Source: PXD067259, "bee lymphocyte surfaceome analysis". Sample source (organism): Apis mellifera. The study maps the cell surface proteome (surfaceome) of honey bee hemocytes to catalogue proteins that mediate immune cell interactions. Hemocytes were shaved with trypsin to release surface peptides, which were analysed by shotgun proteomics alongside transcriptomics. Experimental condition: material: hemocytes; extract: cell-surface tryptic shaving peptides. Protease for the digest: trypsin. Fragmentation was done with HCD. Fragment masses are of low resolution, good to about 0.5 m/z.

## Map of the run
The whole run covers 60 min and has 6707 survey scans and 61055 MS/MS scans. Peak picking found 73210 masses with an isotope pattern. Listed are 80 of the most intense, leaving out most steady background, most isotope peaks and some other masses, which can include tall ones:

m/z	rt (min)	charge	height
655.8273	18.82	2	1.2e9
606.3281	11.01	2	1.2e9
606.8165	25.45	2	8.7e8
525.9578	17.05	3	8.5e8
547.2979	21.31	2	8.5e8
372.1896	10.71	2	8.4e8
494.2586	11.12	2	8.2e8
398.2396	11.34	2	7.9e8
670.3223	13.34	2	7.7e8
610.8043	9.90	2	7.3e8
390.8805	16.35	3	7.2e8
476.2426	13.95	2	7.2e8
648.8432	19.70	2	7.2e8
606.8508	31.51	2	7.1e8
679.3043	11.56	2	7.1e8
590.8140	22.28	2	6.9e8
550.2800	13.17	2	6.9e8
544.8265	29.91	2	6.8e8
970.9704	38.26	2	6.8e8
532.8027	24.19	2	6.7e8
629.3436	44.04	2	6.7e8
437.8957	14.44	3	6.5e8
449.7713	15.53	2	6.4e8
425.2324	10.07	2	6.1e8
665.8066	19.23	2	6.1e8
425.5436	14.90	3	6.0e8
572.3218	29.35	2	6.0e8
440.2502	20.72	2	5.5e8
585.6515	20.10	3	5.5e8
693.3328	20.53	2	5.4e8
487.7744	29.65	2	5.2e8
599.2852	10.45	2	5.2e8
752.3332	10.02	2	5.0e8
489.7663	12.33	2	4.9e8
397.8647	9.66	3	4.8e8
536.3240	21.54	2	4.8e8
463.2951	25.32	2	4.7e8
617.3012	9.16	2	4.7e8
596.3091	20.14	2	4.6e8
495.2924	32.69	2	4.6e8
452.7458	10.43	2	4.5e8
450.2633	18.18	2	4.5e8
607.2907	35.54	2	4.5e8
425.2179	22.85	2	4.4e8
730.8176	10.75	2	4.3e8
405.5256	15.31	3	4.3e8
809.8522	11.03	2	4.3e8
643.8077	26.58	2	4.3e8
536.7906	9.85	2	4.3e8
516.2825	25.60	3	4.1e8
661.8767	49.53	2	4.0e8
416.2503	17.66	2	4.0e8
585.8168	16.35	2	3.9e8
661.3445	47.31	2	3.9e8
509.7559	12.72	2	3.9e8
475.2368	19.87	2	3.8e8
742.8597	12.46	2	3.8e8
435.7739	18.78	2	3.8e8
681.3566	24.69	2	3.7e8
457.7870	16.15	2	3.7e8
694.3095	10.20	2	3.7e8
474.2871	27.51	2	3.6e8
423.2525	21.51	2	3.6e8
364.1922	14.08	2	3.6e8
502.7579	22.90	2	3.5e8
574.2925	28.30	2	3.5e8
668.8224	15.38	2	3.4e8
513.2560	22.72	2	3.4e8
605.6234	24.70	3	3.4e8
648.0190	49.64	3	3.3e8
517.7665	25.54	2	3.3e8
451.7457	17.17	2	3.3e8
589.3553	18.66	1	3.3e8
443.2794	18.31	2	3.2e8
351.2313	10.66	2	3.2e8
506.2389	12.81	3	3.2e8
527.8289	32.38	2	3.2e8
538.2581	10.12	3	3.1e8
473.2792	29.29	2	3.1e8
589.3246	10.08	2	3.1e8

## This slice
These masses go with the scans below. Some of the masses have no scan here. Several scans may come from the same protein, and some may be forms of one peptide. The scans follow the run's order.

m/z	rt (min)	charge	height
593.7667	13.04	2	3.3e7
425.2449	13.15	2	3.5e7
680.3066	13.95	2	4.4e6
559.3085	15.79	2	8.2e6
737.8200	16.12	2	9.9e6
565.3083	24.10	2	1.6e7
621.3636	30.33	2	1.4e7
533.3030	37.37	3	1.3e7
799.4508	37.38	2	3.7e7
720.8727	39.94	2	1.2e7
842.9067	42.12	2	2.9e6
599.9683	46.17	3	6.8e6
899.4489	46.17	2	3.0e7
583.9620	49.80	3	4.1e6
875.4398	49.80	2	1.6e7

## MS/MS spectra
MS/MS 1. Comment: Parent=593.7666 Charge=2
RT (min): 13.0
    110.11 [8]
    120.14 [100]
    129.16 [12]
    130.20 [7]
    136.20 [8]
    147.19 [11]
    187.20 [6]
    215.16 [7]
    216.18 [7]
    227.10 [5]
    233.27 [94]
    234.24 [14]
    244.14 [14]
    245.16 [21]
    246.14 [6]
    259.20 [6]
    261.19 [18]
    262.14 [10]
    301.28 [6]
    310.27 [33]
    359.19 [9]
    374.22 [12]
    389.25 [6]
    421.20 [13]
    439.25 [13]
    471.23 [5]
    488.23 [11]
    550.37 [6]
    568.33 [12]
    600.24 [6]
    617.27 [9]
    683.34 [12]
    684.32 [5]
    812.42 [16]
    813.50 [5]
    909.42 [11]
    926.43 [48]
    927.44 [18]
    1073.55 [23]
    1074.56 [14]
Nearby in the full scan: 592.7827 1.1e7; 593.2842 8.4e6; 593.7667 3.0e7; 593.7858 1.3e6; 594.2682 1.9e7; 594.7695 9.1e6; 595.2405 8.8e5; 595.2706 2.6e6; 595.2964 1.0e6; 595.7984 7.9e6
Fragment assignments: 147.19 is y1 +K, 310.27 is y2 +Y, 439.25 is y3 +E, 568.33 is y4 +E, 683.34 is y5 +D, 812.42 is y6 +E, 926.43 is y7 +N, 1073.55 is y8 +F, 261.19 is b2 +IF, 129.16 is y1-H2O, 421.20 is y3-H2O, 550.37 is y4-H2O, 909.42 is y7-NH3, 233.27 is a2, 120.14 is F immonium, 136.20 is Y immonium, 684.32 is y5 isotope, 813.50 is y6 isotope, 927.44 is y7 isotope, 1074.56 is y8 isotope
Leading candidate: IFNEDEEYK
Match confidence: 99%

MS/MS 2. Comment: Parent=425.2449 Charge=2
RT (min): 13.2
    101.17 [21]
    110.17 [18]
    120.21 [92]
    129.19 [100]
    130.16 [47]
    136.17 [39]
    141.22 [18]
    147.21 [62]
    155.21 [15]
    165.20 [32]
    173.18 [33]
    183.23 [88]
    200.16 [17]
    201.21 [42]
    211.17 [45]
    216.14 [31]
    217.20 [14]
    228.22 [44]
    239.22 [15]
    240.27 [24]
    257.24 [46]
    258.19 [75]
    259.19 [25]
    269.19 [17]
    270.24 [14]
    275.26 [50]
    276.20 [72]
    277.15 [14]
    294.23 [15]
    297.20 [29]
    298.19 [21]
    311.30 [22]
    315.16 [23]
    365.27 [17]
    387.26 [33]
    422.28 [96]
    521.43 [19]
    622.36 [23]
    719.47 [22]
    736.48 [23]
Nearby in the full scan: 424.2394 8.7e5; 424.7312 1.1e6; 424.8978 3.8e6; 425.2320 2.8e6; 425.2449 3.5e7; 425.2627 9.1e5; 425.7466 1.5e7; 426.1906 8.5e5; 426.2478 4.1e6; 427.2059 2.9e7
Fragment assignments: 147.21 is y1 +K, 275.26 is y2 +Q, 422.28 is y3 +F, 521.43 is y4 +V, 622.36 is y5 +T, 736.48 is y6 +N, 228.22 is b2 +LN, 129.19 is y1-H2O, 257.24 is y2-H2O, 719.47 is y6-NH3, 211.17 is b2-NH3, 311.30 is b3-H2O, 200.16 is a2, 120.21 is F immonium
Leading candidate: LNTVFQK
Match confidence: 99%

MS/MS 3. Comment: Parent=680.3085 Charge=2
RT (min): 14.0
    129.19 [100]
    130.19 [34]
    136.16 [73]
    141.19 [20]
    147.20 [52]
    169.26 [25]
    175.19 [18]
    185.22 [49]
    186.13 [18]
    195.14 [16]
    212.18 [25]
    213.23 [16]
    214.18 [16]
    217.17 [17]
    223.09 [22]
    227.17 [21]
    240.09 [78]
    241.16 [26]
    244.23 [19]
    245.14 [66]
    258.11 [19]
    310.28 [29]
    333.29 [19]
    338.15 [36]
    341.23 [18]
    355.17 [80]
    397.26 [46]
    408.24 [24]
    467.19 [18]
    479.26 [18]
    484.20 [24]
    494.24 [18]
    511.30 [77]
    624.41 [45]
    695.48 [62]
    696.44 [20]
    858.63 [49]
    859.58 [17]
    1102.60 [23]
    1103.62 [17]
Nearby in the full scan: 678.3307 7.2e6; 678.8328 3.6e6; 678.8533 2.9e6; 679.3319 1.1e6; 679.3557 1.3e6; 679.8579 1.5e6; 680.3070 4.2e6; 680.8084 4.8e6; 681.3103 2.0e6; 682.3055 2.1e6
Fragment assignments: 147.20 is y1 +K, 310.28 is y2 +Y, 397.26 is y3 +S, 511.30 is y4 +N, 624.41 is y5 +I, 695.48 is y6 +A, 858.63 is y7 +Y, 1102.60 is y9 +DE, 258.11 is b2 +EQ, 129.19 is y1-H2O, 240.09 is b2-H2O, 355.17 is b3-H2O, 484.20 is b4-H2O, 494.24 is y8++ or y4-NH3, 136.16 is Y immonium, 696.44 is y6 isotope, 859.58 is y7 isotope, 1103.62 is y9 isotope
Leading candidate: EQDEYAINSYK
Match confidence: 99%

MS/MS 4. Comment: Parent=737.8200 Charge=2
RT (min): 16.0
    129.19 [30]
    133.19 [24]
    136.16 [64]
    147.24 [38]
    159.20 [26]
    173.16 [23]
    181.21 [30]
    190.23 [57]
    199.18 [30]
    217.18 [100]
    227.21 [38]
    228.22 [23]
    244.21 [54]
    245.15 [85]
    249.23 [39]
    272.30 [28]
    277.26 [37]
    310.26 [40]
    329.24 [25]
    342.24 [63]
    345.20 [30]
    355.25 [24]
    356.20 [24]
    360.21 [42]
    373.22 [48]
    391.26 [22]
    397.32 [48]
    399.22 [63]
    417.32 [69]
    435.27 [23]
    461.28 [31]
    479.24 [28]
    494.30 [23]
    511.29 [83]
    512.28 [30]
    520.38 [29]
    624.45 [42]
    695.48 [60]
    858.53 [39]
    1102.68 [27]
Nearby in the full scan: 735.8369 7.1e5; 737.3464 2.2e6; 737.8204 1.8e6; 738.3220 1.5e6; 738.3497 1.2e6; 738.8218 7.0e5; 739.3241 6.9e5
Against scan 3, the neutral mass is about 115.02 Da heavier. The peaks in common include that scan's y1, y2, y3, y4, y5, y6, y7 and y9. Shifted by that mass: scan 3's b2 to 373.22 (b3 here).
Fragment assignments: 147.24 is y1 +K, 310.26 is y2 +Y, 397.32 is y3 +S, 511.29 is y4 +N, 624.45 is y5 +I, 695.48 is y6 +A, 858.53 is y7 +Y, 1102.68 is y9 +DE, 245.15 is b2 +DE, 373.22 is b3 +Q, 129.19 is y1-H2O, 227.21 is b2-H2O, 355.25 is b3-H2O, 217.18 is a2, 345.20 is a3, 494.30 is y4-NH3 or y8++, 136.16 is Y immonium, 512.28 is y4 isotope
Leading candidate: DEQDEYAINSYK
Match confidence: 99%

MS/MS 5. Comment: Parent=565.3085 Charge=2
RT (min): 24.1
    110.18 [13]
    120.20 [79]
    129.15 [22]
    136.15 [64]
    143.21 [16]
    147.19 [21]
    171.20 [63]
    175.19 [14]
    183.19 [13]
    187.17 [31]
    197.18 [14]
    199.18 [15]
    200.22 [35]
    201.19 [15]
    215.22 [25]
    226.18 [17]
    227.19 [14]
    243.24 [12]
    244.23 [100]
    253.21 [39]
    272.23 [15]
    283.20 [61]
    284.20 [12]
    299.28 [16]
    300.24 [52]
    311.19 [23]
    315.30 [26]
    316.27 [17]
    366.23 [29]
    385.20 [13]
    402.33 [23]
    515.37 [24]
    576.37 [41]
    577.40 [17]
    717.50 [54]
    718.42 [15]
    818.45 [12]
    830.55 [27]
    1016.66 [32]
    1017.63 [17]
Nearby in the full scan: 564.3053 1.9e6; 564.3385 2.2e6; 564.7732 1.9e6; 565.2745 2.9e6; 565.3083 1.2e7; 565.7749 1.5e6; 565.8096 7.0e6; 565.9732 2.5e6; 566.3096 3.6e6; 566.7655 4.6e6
Fragment assignments: 147.19 is y1 +K, 244.23 is y2 +P, 315.30 is y3 +A, 402.33 is y4 +S, 515.37 is y5 +L, 717.50 is y7 +SD, 830.55 is y8 +L, 1016.66 is y10 +GE, 171.20 is b2 +LG, 300.24 is b3 +E, 129.15 is y1-H2O, 226.18 is y2-H2O, 143.21 is a2, 272.23 is a3, 385.20 is y4-NH3 or a4, 718.42 is y7 isotope, 1017.63 is y10 isotope
Leading candidate: LGELSDLSAPK
Match confidence: 99%

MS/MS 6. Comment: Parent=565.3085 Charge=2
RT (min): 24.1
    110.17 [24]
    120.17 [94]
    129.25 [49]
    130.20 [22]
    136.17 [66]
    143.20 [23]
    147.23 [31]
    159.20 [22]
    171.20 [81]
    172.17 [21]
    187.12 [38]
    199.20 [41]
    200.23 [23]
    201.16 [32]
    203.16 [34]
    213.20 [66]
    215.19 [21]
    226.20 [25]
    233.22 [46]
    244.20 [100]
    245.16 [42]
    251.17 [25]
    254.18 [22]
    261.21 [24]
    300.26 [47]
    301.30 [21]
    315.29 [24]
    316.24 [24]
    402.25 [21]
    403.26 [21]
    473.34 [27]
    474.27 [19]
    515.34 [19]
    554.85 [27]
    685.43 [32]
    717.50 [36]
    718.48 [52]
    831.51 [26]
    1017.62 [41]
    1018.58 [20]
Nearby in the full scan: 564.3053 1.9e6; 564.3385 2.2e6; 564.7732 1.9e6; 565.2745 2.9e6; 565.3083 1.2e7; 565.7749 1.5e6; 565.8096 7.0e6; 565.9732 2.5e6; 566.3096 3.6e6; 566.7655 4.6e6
Same precursor as scan 5 and at about the same time. The peaks in common include that scan's b2, b3, y1, y2, y3, y4, y5 and y7.
Fragment assignments: 147.23 is y1 +K, 244.20 is y2 +P, 315.29 is y3 +A, 402.25 is y4 +S, 515.34 is y5 +L, 717.50 is y7 +SD, 171.20 is b2 +LG, 300.26 is b3 +E, 129.25 is y1-H2O, 226.20 is y2-H2O, 143.20 is a2
Leading candidate: LGELSDLSAPK
Match confidence: 99%

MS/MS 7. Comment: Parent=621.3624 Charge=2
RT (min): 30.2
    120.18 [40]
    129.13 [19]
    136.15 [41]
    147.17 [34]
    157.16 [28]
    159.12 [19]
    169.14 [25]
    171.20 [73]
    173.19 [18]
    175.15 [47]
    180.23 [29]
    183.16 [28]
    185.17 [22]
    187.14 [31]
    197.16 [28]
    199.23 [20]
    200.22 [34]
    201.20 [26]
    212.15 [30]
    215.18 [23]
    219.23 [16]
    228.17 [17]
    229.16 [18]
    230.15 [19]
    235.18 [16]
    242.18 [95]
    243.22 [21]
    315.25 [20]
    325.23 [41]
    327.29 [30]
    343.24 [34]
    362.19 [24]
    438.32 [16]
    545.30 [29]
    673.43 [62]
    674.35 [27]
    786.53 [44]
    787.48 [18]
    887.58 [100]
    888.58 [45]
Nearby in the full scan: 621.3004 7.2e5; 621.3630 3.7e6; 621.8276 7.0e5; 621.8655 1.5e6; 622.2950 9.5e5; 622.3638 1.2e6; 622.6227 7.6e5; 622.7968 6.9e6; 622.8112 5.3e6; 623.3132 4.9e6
Fragment assignments: 175.15 is y1 +R, 545.30 is y5, 673.43 is y6 +Q, 786.53 is y7 +I, 887.58 is y8 +T, 171.20 is b2 +LG, 242.18 is b3 +A, 157.16 is y1-H2O, 438.32 is b5-H2O, 327.29 is a4, 674.35 is y6 isotope, 787.48 is y7 isotope, 888.58 is y8 isotope
Leading candidate: LGAITIQAAVER
Match confidence: 99%

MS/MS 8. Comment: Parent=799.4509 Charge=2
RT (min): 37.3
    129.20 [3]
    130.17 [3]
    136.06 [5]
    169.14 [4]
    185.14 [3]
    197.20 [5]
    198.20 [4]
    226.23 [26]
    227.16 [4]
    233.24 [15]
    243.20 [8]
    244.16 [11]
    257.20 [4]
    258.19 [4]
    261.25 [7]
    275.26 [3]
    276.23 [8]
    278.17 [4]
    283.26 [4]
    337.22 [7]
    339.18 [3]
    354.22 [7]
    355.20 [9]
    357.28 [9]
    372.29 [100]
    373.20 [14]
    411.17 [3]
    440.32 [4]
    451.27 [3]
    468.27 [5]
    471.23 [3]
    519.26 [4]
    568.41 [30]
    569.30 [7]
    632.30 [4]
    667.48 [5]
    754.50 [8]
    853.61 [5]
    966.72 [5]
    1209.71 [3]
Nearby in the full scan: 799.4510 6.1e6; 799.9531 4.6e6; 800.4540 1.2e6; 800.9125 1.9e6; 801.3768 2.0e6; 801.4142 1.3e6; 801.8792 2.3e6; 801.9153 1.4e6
Fragment assignments: 275.26 is y2 +QK, 372.29 is y3 +P, 471.23 is y4 +V, 568.41 is y5 +P, 667.48 is y6 +V, 754.50 is y7 +S, 853.61 is y8 +V, 966.72 is y9 +L, 261.25 is b2 +IF, 632.30 is b5 +QNE, 129.20 is y1-H2O, 257.20 is y2-H2O, 354.22 is y3-H2O, 355.20 is y3-NH3, 243.20 is b2-H2O, 244.16 is b2-NH3, 233.24 is a2, 373.20 is y3 isotope, 569.30 is y5 isotope
Leading candidate: IFQNELVSVPVPQK
Match confidence: 99%

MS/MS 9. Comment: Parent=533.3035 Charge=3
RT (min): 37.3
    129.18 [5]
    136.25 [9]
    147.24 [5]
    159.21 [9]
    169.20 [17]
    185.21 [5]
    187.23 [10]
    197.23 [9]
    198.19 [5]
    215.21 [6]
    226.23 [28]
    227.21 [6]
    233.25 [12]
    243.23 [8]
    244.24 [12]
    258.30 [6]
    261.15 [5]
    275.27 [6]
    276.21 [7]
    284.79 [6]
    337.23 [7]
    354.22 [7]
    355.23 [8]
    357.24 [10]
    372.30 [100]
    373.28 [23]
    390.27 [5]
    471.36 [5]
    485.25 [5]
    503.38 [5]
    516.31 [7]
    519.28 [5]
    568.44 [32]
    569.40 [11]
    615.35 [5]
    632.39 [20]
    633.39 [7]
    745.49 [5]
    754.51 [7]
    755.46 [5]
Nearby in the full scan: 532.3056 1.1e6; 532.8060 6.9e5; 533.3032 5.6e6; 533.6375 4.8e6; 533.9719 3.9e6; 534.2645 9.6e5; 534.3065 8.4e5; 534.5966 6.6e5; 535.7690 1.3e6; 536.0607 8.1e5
Same neutral mass as scan 8, at another charge and at about the same time. The peaks in common include scan 8's b2, b5, y2, y3, y4, y5 and y7.
Fragment assignments: 147.24 is y1 +K, 275.27 is y2 +Q, 372.30 is y3 +P, 471.36 is y4 +V, 568.44 is y5 +P, 284.79 is y5++, 754.51 is y7 +SV, 261.15 is b2 +IF, 503.38 is b4 +QN, 632.39 is b5 +E, 745.49 is b6 +L, 129.18 is y1-H2O, 258.30 is y2-NH3, 355.23 is y3-NH3, 243.23 is b2-H2O, 244.24 is b2-NH3, 485.25 is b4-H2O, 615.35 is b5-NH3, 233.25 is a2, 373.28 is y3 isotope, 569.40 is y5 isotope, 633.39 is b5 isotope, 755.46 is y7 isotope
Leading candidate: IFQNELVSVPVPQK
Match confidence: 99%

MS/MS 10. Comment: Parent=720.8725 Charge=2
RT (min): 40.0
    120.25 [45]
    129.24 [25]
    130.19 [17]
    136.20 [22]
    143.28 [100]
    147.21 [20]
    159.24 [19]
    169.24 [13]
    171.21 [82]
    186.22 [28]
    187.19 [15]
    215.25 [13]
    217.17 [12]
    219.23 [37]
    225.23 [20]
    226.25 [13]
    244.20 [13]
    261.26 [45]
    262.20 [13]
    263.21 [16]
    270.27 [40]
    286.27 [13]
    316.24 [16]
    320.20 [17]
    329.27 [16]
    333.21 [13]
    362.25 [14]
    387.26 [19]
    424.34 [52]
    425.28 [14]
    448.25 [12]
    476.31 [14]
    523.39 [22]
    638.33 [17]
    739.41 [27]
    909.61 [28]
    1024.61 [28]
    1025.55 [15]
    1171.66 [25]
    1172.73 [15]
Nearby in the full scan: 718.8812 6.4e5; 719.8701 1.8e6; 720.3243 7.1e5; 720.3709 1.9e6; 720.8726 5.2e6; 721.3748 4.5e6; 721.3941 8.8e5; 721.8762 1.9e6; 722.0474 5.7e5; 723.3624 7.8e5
Fragment assignments: 147.21 is y1 +K, 261.26 is y2 +N, 424.34 is y3 +Y, 523.39 is y4 +V, 638.33 is y5 +D, 739.41 is y6 +T, 909.61 is y8 +GL, 1024.61 is y9 +D, 1171.66 is y10 +F, 171.21 is b2 +GI, 270.27 is b3 +V, 129.24 is y1-H2O, 244.20 is y2-NH3, 143.28 is a2, 120.25 is F immonium, 136.20 is Y immonium, 425.28 is y3 isotope, 1025.55 is y9 isotope, 1172.73 is y10 isotope
Leading candidate: GIVFDGLTDVYNK
Match confidence: 99%

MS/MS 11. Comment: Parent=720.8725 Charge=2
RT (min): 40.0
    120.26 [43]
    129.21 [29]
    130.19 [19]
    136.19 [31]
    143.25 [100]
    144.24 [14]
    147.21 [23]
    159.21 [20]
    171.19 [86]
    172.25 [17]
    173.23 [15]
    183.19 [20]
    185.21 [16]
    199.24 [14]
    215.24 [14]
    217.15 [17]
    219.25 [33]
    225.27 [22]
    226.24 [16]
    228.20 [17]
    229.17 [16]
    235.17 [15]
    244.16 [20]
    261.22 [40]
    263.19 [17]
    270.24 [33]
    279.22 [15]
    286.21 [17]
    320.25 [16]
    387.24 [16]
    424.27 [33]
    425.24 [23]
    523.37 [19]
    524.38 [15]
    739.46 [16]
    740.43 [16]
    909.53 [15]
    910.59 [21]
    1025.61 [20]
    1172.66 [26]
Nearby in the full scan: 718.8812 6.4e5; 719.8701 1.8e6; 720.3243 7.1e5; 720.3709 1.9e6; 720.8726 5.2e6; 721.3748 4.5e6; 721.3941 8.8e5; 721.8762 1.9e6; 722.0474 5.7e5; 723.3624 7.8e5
The same precursor as scan 10 and at about the same time. Recurring here: scan 10's b2, b3, y1, y2, y3, y4, y6 and y8.
Fragment assignments: 147.21 is y1 +K, 261.22 is y2 +N, 424.27 is y3 +Y, 523.37 is y4 +V, 739.46 is y6 +TD, 909.53 is y8 +GL, 171.19 is b2 +GI, 270.24 is b3 +V, 129.21 is y1-H2O, 244.16 is y2-NH3, 143.25 is a2, 120.26 is F immonium, 136.19 is Y immonium
Leading candidate: GIVFDGLTDVYNK
Match confidence: 99%

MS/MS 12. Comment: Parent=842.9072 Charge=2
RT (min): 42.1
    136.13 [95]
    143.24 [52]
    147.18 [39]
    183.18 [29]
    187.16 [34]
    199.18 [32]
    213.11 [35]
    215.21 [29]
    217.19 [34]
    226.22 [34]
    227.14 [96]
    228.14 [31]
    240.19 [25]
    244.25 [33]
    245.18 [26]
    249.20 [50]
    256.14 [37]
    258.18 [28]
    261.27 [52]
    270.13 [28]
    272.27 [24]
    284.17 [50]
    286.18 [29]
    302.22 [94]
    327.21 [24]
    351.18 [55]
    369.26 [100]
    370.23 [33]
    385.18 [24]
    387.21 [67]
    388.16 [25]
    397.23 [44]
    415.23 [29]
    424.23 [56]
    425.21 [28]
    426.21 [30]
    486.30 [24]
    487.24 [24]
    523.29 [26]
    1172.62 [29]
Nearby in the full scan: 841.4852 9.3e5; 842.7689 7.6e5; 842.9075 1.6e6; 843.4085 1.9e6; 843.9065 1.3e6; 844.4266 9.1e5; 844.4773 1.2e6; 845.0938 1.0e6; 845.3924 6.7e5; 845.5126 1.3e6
Relative to scan 10, this peptide measures about 244.07 Da heavier. The peaks in common include that scan's y1, y2, y3 and y4. Moved by the same mass: that scan's b2 to 415.23 (b4 here).
Fragment assignments: 147.18 is y1 +K, 261.27 is y2 +N, 424.23 is y3 +Y, 523.29 is y4 +V, 302.22 is b3 +EDG, 415.23 is b4 +I, 227.14 is b2-H2O, 284.17 is b3-H2O, 397.23 is b4-H2O, 217.19 is a2, 486.30 is a5, 136.13 is Y immonium
Leading candidate: EDGIVFDGLTDVYNK
Match confidence: 99%

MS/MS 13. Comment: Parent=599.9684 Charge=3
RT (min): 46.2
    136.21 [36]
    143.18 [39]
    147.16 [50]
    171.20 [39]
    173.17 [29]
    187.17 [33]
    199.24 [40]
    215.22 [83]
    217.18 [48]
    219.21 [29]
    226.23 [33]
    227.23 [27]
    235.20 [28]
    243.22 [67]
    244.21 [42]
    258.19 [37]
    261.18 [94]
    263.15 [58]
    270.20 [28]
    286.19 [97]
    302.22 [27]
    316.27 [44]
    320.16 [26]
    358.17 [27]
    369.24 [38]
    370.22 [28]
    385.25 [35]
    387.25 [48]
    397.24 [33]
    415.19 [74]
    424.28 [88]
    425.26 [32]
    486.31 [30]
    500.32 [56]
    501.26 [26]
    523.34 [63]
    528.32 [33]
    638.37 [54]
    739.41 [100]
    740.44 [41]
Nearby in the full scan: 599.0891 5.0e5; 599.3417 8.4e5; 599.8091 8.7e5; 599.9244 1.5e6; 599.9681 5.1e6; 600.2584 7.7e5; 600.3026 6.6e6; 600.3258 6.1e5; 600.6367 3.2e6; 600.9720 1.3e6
Against scan 12, the neutral mass is about 113.08 Da heavier. Shared peaks include that scan's y1, y2, y3 and y4. Shifted by that mass: that scan's b3 to 415.19 (b4 here), b4 to 528.32 (b5 here).
Fragment assignments: 147.16 is y1 +K, 261.18 is y2 +N, 424.28 is y3 +Y, 523.34 is y4 +V, 638.37 is y5 +D, 320.16 is y5++, 739.41 is y6 +T, 243.22 is b2 +LE, 358.17 is b3 +D, 415.19 is b4 +G, 528.32 is b5 +I, 397.24 is b4-H2O, 215.22 is a2, 136.21 is Y immonium, 425.26 is y3 isotope, 740.44 is y6 isotope
Leading candidate: LEDGIVFDGLTDVYNK
Match confidence: 99%

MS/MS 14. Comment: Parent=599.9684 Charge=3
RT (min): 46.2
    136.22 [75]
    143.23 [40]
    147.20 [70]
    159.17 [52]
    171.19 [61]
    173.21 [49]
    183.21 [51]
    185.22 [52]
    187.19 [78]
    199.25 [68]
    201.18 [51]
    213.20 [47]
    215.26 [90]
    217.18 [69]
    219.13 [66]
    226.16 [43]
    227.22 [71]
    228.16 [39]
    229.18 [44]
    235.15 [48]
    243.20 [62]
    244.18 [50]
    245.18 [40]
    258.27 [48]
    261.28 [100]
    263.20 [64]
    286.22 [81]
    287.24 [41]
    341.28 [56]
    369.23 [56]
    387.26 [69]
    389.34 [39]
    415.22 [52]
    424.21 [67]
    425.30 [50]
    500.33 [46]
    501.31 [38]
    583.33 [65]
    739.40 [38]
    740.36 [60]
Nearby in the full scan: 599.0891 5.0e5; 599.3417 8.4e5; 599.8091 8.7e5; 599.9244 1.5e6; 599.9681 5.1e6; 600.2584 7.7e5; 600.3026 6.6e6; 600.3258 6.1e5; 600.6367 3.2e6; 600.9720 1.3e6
Same precursor as scan 13 and at about the same time. Shared peaks include scan 13's b2, b4, y1, y2, y3 and y6.
Fragment assignments: 147.20 is y1 +K, 261.28 is y2 +N, 424.21 is y3 +Y, 739.40 is y6 +TDV, 243.20 is b2 +LE, 415.22 is b4 +DG, 215.26 is a2, 136.22 is Y immonium
Leading candidate: LEDGIVFDGLTDVYNK
Match confidence: 90%

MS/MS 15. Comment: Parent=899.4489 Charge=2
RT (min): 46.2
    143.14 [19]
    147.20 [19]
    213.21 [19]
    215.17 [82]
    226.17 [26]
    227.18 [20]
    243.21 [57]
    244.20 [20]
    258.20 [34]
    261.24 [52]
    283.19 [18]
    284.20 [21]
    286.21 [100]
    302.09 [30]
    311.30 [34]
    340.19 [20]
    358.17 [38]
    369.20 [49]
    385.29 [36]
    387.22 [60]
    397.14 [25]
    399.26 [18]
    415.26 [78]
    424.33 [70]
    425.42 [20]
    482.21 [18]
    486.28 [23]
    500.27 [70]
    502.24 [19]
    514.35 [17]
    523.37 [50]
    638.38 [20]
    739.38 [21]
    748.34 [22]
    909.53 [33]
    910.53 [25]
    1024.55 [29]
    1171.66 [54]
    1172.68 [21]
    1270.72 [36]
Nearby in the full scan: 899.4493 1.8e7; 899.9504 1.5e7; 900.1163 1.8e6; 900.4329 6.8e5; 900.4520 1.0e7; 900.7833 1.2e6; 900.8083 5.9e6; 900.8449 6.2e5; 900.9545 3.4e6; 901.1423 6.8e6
The same neutral mass as scan 13, at another charge and at about the same time. The peaks in common include scan 13's b3, b4, y1, y2, y3, y4, y5 and y6.
Fragment assignments: 147.20 is y1 +K, 261.24 is y2 +N, 424.33 is y3 +Y, 523.37 is y4 +V, 638.38 is y5 +D, 739.38 is y6 +T, 909.53 is y8 +GL, 1024.55 is y9 +D, 1171.66 is y10 +F, 1270.72 is y11 +V, 243.21 is b2 +LE, 358.17 is b3 +D, 415.26 is b4 +G, 226.17 is b2-NH3, 340.19 is b3-H2O, 397.14 is b4-H2O, 215.17 is a2, 387.22 is a4, 425.42 is y3 isotope, 910.53 is y8 isotope, 1172.68 is y10 isotope
Leading candidate: LEDGIVFDGLTDVYNK
Match confidence: 99%

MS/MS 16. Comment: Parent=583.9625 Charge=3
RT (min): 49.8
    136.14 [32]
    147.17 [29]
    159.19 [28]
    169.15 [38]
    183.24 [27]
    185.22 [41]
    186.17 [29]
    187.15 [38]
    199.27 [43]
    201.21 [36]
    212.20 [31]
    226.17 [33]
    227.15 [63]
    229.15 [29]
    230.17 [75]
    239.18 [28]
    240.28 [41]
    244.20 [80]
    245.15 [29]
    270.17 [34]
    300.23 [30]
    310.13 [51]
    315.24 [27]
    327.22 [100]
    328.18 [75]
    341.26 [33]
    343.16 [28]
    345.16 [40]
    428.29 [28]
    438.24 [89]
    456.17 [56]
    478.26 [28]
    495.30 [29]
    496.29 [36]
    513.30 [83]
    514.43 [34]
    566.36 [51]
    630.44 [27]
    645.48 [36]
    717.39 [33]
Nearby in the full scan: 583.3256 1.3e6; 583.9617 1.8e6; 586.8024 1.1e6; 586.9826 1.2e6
Compared with scan 5, the neutral mass is about 620.26 Da heavier. The peaks in common include scan 5's y1, y2, y3 and y7.
Fragment assignments: 147.17 is y1 +K, 244.20 is y2 +P, 315.24 is y3 +A, 630.44 is y6 +DLS, 717.39 is y7 +S, 199.27 is b2 +TP, 226.17 is y2-H2O
Leading candidate: TPMGSFLGELSDLSAPK
Match confidence: 90%

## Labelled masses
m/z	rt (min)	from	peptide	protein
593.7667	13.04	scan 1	IFNEDEEYK	acetyl-CoA C-acetyltransferase (A0A7M7MX98)
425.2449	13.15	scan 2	LNTVFQK	acetyl-CoA C-acetyltransferase (A0A7M7MX98)
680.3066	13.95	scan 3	EQDEYAINSYK	acetyl-CoA C-acetyltransferase (A0A7M7MX98)
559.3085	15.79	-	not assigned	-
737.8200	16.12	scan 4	DEQDEYAINSYK	acetyl-CoA C-acetyltransferase (A0A7M7MX98)
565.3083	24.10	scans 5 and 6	LGELSDLSAPK	acetyl-CoA C-acetyltransferase (A0A7M7MX98)
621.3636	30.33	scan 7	LGAITIQAAVER	acetyl-CoA C-acetyltransferase (A0A7M7MX98)
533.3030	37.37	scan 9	IFQNELVSVPVPQK	acetyl-CoA C-acetyltransferase (A0A7M7MX98)
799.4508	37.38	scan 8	IFQNELVSVPVPQK	acetyl-CoA C-acetyltransferase (A0A7M7MX98)
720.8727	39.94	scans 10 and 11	GIVFDGLTDVYNK	acetyl-CoA C-acetyltransferase (A0A7M7MX98)
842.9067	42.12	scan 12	EDGIVFDGLTDVYNK	acetyl-CoA C-acetyltransferase (A0A7M7MX98)
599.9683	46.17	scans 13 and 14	LEDGIVFDGLTDVYNK	acetyl-CoA C-acetyltransferase (A0A7M7MX98)
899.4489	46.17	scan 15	LEDGIVFDGLTDVYNK	acetyl-CoA C-acetyltransferase (A0A7M7MX98)
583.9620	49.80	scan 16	TPMGSFLGELSDLSAPK	acetyl-CoA C-acetyltransferase (A0A7M7MX98)
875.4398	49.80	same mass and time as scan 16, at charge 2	TPMGSFLGELSDLSAPK	acetyl-CoA C-acetyltransferase (A0A7M7MX98)

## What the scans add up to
- Scans 1, 2, 3, 4, 5, 6, 7, 8, 9, 10, 11, 12, 13, 14, 15 and 16: 11 peptides of acetyl-CoA C-acetyltransferase (LOC726218, A0A7M7MX98). These scans cover residues 35-63, 160-175, 194-205, 215-228, 235-243 and 253-259 of its 412 residues.